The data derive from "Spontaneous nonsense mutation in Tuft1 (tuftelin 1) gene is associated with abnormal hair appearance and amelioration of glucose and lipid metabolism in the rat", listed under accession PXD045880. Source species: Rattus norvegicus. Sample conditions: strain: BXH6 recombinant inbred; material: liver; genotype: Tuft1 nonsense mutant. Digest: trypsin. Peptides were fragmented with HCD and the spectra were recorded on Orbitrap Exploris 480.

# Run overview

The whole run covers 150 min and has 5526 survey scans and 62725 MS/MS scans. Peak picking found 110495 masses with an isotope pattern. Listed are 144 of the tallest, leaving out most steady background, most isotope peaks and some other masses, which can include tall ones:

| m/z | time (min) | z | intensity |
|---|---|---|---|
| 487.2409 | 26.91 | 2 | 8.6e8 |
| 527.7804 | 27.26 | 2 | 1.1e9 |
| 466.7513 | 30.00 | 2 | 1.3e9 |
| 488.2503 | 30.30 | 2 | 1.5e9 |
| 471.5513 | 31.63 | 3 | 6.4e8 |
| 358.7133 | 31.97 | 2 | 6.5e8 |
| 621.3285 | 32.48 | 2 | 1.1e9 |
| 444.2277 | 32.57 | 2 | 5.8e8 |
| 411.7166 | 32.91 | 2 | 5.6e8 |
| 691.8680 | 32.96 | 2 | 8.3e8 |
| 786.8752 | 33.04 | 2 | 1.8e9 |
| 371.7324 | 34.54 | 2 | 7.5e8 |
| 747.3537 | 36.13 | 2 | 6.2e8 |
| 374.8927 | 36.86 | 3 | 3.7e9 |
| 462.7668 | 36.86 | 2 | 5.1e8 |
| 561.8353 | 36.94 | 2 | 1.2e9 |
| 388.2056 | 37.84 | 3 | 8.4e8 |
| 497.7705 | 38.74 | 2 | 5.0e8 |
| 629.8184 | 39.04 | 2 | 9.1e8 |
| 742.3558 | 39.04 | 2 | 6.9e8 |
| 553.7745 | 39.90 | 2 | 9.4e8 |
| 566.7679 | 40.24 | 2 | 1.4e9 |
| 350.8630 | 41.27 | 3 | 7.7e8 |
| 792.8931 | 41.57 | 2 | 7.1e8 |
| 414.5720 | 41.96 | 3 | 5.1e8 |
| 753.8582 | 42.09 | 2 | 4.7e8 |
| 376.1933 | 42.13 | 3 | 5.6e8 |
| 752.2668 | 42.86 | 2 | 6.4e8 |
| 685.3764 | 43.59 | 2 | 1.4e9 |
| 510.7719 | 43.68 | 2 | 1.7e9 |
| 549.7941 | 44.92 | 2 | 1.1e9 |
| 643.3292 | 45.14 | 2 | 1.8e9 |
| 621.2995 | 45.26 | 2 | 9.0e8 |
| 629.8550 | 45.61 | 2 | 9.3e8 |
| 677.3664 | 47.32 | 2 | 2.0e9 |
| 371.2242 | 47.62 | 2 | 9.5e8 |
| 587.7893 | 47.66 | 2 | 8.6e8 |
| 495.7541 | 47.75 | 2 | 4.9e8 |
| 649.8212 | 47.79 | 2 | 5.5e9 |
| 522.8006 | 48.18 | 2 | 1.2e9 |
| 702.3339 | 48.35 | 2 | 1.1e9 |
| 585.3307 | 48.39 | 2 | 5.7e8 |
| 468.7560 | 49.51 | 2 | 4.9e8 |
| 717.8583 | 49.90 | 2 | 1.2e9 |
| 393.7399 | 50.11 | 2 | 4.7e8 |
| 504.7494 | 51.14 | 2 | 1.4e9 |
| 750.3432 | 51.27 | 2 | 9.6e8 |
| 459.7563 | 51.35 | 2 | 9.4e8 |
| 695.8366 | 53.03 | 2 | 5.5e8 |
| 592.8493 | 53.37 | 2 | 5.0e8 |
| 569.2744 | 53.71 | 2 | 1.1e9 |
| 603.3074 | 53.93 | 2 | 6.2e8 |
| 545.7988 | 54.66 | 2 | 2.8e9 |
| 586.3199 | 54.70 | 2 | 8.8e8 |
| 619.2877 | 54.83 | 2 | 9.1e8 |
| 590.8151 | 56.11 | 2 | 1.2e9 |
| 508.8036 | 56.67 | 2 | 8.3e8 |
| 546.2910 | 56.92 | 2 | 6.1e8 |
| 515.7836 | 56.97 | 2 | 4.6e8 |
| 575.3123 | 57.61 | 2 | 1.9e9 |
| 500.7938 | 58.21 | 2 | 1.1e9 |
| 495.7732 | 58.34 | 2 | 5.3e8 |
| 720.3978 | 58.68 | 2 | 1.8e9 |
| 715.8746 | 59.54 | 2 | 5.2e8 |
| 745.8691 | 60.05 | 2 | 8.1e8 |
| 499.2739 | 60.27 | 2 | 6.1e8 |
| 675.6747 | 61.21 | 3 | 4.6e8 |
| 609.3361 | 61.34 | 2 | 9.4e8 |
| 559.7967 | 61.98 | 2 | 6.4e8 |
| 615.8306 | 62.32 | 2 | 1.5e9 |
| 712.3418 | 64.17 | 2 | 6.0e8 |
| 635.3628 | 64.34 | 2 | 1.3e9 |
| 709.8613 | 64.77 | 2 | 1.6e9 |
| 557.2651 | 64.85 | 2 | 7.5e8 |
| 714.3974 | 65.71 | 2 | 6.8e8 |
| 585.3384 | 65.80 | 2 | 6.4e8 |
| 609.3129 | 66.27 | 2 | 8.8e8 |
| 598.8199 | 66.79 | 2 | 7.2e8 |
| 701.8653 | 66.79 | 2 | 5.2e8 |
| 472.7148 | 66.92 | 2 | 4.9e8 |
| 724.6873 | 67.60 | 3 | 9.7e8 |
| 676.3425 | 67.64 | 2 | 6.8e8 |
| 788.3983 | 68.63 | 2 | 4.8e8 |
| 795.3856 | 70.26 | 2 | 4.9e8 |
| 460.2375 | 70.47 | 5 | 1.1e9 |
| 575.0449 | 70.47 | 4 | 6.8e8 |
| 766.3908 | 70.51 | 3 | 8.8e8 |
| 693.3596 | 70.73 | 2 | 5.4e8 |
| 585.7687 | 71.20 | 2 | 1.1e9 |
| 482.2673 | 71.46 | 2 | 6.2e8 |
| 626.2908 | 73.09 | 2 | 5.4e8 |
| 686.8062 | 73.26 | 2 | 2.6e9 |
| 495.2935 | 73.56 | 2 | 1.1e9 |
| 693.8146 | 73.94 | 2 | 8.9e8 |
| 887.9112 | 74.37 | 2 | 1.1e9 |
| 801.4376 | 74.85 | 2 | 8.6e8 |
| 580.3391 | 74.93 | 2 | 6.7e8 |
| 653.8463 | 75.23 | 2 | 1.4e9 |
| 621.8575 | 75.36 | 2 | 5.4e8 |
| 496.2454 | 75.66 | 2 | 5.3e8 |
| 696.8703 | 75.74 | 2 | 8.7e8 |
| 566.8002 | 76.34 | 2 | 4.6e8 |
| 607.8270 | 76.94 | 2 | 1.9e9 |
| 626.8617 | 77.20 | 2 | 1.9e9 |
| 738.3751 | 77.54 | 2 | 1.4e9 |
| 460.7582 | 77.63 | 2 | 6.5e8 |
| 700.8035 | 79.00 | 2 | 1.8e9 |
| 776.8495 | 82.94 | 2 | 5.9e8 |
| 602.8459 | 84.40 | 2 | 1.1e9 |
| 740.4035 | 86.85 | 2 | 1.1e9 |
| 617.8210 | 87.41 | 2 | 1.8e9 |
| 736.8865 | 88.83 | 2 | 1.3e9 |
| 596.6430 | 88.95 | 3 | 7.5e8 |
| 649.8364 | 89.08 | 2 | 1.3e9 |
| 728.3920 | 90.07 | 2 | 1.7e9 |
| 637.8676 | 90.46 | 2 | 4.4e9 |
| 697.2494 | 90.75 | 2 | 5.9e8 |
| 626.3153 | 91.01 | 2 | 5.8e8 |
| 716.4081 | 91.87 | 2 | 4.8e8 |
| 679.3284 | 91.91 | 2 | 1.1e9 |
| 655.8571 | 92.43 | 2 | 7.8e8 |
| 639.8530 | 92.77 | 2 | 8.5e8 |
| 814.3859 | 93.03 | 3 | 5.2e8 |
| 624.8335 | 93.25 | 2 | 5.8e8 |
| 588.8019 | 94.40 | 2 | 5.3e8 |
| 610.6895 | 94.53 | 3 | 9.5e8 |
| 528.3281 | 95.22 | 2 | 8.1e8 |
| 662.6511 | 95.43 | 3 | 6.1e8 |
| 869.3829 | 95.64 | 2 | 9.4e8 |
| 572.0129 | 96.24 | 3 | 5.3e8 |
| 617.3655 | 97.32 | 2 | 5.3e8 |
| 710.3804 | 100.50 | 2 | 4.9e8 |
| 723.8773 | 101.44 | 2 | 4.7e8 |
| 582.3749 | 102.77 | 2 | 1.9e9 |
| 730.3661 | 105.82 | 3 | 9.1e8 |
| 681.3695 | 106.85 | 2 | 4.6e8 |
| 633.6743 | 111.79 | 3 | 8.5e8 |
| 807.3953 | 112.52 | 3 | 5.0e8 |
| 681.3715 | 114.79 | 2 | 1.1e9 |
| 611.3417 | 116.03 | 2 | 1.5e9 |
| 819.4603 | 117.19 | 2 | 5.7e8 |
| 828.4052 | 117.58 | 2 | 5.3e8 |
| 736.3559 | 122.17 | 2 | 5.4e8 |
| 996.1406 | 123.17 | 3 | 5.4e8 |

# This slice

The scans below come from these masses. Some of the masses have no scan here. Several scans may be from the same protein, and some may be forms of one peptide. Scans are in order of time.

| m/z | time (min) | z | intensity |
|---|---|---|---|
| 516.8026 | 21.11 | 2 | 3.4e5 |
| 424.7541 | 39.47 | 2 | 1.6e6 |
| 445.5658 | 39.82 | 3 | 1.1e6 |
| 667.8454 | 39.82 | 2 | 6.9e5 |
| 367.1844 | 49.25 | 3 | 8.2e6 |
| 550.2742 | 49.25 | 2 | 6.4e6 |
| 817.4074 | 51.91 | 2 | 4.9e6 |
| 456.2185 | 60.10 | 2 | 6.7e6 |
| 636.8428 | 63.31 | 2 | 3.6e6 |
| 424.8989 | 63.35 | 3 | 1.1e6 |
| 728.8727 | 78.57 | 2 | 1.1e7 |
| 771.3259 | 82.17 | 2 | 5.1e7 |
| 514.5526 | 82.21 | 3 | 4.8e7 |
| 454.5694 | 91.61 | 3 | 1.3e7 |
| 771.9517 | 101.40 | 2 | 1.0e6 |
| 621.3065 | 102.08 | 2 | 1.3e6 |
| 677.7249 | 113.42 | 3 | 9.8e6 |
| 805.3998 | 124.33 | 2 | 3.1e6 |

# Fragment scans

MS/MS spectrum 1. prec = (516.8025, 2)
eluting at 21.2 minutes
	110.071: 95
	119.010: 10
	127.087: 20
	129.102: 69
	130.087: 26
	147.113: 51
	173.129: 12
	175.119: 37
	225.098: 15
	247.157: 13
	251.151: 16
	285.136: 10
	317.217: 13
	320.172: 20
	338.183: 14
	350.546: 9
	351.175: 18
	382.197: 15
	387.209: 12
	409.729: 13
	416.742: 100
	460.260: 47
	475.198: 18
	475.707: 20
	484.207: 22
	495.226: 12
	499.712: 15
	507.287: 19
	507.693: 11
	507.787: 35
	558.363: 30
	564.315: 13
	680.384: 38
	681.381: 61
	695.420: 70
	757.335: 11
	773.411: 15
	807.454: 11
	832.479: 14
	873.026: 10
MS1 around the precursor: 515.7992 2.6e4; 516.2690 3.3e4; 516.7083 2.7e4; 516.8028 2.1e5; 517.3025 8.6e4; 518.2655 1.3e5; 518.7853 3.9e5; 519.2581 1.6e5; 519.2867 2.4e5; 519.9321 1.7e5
Fragment ions:
147.113,y1 +K
317.217,y3 +GL
558.363,y5 +LQ
695.420,y6 +H
832.479,y7 +H
416.742,y7++
460.260,y8++ +S
338.183,b3 +LSH
773.411,b7
387.209,b7++
129.102,y1-H2O
130.087,y1-NH3
320.172,b3-H2O
173.129,a2
225.098,SH internal
251.151,HL internal
110.071,H immonium
Peptide matches:
- LSHHLQGLK	0.98

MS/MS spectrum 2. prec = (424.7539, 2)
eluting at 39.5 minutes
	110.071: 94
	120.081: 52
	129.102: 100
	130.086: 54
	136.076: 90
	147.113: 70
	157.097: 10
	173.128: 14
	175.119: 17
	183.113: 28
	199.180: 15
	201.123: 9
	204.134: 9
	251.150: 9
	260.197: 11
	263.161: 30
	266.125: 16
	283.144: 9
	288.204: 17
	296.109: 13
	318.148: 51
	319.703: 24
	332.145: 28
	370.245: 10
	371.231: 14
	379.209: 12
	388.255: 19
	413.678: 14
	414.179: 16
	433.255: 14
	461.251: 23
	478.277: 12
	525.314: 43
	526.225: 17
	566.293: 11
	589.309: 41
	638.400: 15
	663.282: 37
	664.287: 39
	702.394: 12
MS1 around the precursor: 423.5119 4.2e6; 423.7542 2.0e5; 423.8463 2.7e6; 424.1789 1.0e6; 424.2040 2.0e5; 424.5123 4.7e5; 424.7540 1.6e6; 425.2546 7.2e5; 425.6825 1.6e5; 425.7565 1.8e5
Fragment ions:
147.113,y1 +K
260.197,y2 +L
388.255,y3 +Q
525.314,y4 +H
263.161,y4++
638.400,y5 +L
319.703,y5++
461.251,b4
589.309,b5 +Q
702.394,b6 +L
129.102,y1-H2O
130.086,y1-NH3
370.245,y3-H2O
371.231,y3-NH3
183.113,a2
433.255,a4
251.150,LH internal
266.125,HQ internal
379.209,LHQ internal
478.277,VLHQ internal
110.071,H immonium
Peptide matches:
- (pyro)-QVLHQLK	0.99

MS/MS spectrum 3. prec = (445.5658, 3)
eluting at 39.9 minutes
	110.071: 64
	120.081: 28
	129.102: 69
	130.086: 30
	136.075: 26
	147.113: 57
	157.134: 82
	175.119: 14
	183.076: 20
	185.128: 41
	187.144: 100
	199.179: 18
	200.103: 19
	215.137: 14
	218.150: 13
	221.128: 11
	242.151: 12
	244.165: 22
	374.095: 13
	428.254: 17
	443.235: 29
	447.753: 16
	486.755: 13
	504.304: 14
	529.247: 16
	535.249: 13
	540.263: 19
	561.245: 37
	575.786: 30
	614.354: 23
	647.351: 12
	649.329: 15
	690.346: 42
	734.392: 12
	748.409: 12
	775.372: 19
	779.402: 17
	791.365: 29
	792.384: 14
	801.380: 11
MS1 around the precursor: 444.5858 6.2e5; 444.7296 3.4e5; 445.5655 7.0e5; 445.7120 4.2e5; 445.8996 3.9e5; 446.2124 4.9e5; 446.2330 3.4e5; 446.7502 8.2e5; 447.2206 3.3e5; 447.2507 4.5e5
Fragment ions:
147.113,y1 +K
614.354,y5
540.263,y9++
575.786,y10++ +A
185.128,b2 +AL
129.102,y1-H2O
130.086,y1-NH3
157.134,a2
Peptide matches:
- ALASTC(mmts)KPELQK	0.90

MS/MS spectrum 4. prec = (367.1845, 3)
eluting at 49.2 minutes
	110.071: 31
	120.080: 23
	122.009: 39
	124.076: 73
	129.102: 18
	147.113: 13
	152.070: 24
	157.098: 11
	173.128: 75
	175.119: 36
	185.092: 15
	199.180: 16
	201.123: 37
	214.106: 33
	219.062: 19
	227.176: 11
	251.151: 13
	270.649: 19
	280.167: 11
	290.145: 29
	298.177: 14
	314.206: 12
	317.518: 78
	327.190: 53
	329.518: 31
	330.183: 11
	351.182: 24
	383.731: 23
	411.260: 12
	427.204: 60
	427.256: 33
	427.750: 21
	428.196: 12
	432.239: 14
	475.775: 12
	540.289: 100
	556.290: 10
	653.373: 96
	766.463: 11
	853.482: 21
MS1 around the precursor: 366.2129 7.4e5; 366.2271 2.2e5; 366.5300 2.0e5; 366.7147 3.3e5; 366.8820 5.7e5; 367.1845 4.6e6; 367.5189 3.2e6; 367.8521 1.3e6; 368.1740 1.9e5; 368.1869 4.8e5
Fragment ions:
175.119,y1 +R
290.145,y2 +D
427.204,y3 +H
214.106,y3++
540.289,y4 +L
270.649,y4++
653.373,y5 +I
327.190,y5++
766.463,y6 +I
383.731,y6++
853.482,y7 +S
475.775,y8++ +P
317.518,y8+++
122.009,a1
219.062,a2
157.098,PS-CO internal
173.128,SI-CO internal
185.092,PS internal
199.180,II-CO internal
201.123,SI internal
227.176,II internal
251.151,LH internal
280.167,PSI-H2O internal
298.177,PSI internal
314.206,SII internal
411.260,PSII internal
110.071,H immonium
Peptide matches:
- C(mmts)PSIILHDR	0.99

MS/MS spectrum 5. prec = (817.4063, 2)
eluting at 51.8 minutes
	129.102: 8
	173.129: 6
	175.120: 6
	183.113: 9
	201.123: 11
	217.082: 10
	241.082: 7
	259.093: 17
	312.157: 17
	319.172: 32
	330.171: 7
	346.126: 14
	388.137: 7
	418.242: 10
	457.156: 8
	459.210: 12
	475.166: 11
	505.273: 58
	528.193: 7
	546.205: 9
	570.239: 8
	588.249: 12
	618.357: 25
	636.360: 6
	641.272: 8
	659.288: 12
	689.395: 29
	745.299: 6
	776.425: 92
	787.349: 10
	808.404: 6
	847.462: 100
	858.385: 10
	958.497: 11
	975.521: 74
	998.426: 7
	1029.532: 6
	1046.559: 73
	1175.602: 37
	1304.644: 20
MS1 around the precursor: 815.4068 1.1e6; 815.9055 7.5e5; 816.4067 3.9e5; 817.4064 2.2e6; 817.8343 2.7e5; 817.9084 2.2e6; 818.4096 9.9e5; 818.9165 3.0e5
Fragment ions:
175.120,y1 +R
319.172,y3 +GS
418.242,y4 +V
505.273,y5 +S
618.357,y6 +I
689.395,y7 +A
776.425,y8 +S
847.462,y9 +A
975.521,y10 +Q
1046.559,y11 +A
1175.602,y12 +E
1304.644,y13 +E
201.123,b2 +LS
459.210,b4 +EE
588.249,b5 +E
659.288,b6 +A
787.349,b7 +Q
858.385,b8 +A
958.497,y10-NH3
1029.532,y11-NH3
183.113,b2-H2O
312.157,b3-H2O
570.239,b5-H2O
641.272,b6-H2O
173.129,a2
808.404,precursor-H2O++
217.082,SE internal
241.082,EE-H2O internal
259.093,EE internal
346.126,SEE internal
388.137,EEE internal
475.166,SEEE internal
Peptide matches:
- LSEEEAQASAISVGSR	0.99

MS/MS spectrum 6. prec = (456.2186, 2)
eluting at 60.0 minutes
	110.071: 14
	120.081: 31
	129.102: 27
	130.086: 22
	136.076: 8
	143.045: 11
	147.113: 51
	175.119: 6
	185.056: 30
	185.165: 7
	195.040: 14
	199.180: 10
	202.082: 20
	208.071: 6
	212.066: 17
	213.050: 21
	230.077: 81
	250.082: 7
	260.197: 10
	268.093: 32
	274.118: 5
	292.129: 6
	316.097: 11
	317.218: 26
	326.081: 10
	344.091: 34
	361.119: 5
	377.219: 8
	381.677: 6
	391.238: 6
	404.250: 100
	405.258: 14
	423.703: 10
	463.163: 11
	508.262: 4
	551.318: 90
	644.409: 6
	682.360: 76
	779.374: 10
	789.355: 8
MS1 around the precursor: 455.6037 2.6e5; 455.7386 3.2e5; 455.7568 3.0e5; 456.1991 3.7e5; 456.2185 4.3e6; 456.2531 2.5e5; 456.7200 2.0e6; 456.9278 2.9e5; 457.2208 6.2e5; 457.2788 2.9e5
Fragment ions:
147.113,y1 +K
260.197,y2 +L
317.218,y3 +G
404.250,y4 +S
551.318,y5 +F
682.360,y6 +M
230.077,b2 +DN
361.119,b3 +M
129.102,y1-H2O
130.086,y1-NH3
779.374,y7-NH3
212.066,b2-H2O
213.050,b2-NH3
344.091,b3-NH3
202.082,a2
274.118,FSG-H2O internal
292.129,FSG internal
120.081,F immonium
Peptide matches:
- DNMFSGLK	0.99

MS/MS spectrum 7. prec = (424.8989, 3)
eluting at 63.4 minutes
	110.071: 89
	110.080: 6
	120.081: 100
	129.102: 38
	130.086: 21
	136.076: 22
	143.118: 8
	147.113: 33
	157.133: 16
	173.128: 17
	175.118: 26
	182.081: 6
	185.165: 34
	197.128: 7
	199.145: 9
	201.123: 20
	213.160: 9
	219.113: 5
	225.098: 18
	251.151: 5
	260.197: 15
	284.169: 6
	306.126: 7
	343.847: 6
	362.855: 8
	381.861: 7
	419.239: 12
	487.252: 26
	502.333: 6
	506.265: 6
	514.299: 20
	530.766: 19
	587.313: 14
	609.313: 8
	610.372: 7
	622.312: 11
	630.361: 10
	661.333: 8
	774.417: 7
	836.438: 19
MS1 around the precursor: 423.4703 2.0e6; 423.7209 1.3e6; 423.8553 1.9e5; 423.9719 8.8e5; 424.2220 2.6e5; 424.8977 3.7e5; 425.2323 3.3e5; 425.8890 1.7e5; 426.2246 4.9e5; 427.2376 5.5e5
Fragment ions:
147.113,y1 +K
260.197,y2 +L
609.313,y5 +C(mmts)TV
836.438,y7 +NL
487.252,y8++ +H
530.766,y9++ +S
587.313,y10++ +L
213.160,b2 +VL
129.102,y1-H2O
130.086,y1-NH3
419.239,b4-H2O
185.165,a2
173.128,LS-CO internal
201.123,LS internal
225.098,SH internal
110.071,H immonium
Peptide matches:
- VLSHNLC(mmts)TVLK	0.99

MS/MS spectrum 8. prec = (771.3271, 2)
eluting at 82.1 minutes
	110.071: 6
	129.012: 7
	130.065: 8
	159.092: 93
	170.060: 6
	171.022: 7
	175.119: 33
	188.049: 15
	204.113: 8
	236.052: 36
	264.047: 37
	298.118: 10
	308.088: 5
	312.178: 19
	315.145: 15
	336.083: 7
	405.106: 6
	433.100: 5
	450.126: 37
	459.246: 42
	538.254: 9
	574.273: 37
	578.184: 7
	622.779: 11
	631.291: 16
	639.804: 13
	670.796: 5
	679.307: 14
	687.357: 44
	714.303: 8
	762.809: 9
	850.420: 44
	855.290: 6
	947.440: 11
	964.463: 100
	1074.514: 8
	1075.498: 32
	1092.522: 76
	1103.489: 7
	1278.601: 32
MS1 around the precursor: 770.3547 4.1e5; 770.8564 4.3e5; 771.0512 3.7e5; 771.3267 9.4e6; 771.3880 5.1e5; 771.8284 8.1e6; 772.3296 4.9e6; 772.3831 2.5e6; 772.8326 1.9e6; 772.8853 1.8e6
Fragment ions:
175.119,y1 +R
312.178,y2 +H
459.246,y3 +F
574.273,y4 +D
687.357,y5 +L
850.420,y6 +Y
964.463,y7 +N
1092.522,y8 +Q
1278.601,y9 +W
639.804,y9++
714.303,y10++ +C(mmts)
264.047,b2 +NC(mmts)
450.126,b3 +W
578.184,b4 +Q
855.290,b6 +NY
947.440,y7-NH3
1074.514,y8-H2O
1075.498,y8-NH3
538.254,y8-NH3++
631.291,y9-NH3++
433.100,b3-NH3
236.052,a2
762.809,precursor-NH3++
308.088,C(mmts)W-CO internal
315.145,WQ internal
336.083,C(mmts)W internal
110.071,H immonium
159.092,W immonium
Peptide matches:
- NC(mmts)WQNYLDFHR	0.99

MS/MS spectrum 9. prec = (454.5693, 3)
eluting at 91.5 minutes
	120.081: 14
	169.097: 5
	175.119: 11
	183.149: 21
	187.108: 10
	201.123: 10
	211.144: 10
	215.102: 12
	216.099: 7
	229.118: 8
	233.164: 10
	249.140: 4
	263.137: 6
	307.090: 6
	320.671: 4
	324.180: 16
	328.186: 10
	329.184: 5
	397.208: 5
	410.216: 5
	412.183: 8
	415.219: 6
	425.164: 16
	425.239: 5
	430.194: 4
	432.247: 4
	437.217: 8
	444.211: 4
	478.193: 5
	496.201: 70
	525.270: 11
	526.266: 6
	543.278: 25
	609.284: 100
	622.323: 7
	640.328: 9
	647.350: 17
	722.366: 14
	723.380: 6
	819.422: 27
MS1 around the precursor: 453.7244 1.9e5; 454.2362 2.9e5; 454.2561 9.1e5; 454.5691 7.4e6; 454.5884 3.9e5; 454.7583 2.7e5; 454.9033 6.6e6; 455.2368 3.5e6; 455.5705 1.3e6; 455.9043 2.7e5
Fragment ions:
175.119,y1 +R
425.164,y3 +TC(mmts)
496.201,y4 +A
609.284,y5 +I
722.366,y6 +L
819.422,y7 +P
410.216,y7++
215.102,b2 +VD
328.186,b3 +L
415.219,b4 +S
543.278,b5 +Q
640.328,b6 +P
307.090,y2-NH3
478.193,y4-H2O
397.208,b4-H2O
525.270,b5-H2O
622.323,b6-H2O
187.108,a2
183.149,PL-CO internal
201.123,LS internal
211.144,PL internal
216.099,SQ internal
229.118,DL internal
329.184,LSQ internal
444.211,DLSQ internal
Peptide matches:
- VDLSQPLIATC(mmts)R	0.99

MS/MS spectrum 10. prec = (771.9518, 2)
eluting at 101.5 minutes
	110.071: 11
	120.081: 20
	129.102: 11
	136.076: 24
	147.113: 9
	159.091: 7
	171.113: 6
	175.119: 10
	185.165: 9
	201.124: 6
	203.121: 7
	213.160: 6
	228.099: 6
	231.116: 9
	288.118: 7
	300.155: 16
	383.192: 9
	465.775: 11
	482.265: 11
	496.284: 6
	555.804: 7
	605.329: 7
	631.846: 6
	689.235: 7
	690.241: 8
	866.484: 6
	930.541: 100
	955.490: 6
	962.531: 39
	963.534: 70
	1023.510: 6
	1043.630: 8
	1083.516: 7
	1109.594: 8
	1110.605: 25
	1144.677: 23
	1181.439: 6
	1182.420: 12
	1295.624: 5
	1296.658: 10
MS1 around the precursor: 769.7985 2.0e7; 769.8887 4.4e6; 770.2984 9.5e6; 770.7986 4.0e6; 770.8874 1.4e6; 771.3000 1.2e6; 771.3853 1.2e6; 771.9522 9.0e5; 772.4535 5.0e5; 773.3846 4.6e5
Fragment ions:
175.119,y1 +R
930.541,y8
465.775,y8++
1043.630,y9 +L
1144.677,y10 +T
300.155,b3 +ADL
482.265,b5-H2O
136.076,Y immonium
Peptide matches:
- ADLVTLPPYVTVVR	0.90

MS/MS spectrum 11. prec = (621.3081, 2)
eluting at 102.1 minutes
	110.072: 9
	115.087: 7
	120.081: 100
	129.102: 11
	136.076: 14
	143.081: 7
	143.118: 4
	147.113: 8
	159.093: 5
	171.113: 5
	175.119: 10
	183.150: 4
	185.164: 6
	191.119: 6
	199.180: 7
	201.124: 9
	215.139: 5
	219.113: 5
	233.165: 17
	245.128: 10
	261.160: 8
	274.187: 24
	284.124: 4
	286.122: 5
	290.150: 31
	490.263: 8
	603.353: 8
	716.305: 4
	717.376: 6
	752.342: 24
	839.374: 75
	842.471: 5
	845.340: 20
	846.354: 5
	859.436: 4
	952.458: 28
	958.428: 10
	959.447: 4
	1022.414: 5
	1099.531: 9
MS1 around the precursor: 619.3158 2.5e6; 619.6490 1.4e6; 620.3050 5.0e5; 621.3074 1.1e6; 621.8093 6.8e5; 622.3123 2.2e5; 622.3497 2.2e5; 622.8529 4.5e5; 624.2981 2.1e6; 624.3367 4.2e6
Fragment ions:
175.119,y1 +R
274.187,y2 +V
839.374,y7
952.458,y8 +L
1099.531,y9 +F
143.081,b2 +AA
290.150,b3 +F
490.263,b5 +LS
752.342,b7 +C(mmts)L
115.087,a2
191.119,AF-CO internal
201.124,LS internal
215.139,LT internal
219.113,AF internal
233.165,FL-CO internal
261.160,FL internal
120.081,F immonium
Peptide matches:
- AAFLSC(mmts)LTDVR	0.99

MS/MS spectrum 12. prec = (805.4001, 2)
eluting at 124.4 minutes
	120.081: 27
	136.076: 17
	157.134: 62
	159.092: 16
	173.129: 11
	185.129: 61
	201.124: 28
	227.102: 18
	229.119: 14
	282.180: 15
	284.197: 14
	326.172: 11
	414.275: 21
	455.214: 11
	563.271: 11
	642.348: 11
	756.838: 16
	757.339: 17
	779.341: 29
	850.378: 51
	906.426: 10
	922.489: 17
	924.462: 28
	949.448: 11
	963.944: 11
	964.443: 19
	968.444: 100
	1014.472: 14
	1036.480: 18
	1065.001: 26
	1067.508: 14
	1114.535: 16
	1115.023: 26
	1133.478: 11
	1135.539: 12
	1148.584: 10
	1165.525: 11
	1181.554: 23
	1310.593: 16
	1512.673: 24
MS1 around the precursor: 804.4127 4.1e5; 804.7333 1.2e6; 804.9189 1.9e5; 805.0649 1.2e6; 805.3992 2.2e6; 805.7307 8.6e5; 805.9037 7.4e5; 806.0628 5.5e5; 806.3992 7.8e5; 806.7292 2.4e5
Fragment ions:
968.444,y8
1067.508,y9 +V
1181.554,y10 +N
1310.593,y11 +E
201.124,b2 +LS
642.348,b6
282.180,b3-H2O
173.129,a2
Peptide matches:
- LSVENVPC(mmts)IVTLC(mmts)K	0.90

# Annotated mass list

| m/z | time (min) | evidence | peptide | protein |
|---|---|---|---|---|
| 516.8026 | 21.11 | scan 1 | LSHHLQGLK | Vps51 |
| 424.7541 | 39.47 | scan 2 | (pyro)-QVLHQLK | Zw10 |
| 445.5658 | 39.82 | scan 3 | ALASTC(mmts)KPELQK | Niban1 |
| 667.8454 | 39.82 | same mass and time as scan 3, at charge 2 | ALASTC(mmts)KPELQK | Niban1 |
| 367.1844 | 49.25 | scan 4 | C(mmts)PSIILHDR | Pcyox1 |
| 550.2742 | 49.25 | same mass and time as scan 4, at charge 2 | C(mmts)PSIILHDR | Pcyox1 |
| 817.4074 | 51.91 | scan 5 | LSEEEAQASAISVGSR | Tbcb |
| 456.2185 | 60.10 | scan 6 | DNMFSGLK | Gpi |
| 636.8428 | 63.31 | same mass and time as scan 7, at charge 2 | VLSHNLC(mmts)TVLK | Swap70 |
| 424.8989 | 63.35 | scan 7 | VLSHNLC(mmts)TVLK | Swap70 |
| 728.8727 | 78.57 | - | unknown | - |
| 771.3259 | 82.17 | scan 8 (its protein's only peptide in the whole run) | NC(mmts)WQNYLDFHR | Cox6b1 (rests on one peptide) |
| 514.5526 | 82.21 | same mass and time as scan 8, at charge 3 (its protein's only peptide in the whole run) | NC(mmts)WQNYLDFHR | Cox6b1 (rests on one peptide) |
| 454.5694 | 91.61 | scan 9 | VDLSQPLIATC(mmts)R | Tst |
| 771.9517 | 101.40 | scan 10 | ADLVTLPPYVTVVR | Lrrc47 |
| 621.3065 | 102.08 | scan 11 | AAFLSC(mmts)LTDVR | Vps51 |
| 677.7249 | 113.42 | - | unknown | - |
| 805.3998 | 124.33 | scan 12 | LSVENVPC(mmts)IVTLC(mmts)K | Exosc7 |

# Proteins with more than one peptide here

- Scans 1 and 11: 2 peptides of Vacuolar protein sorting-associated protein 51 homolog (Vps51, A6HZC7). These scans cover residues 407-426 of its 782 residues.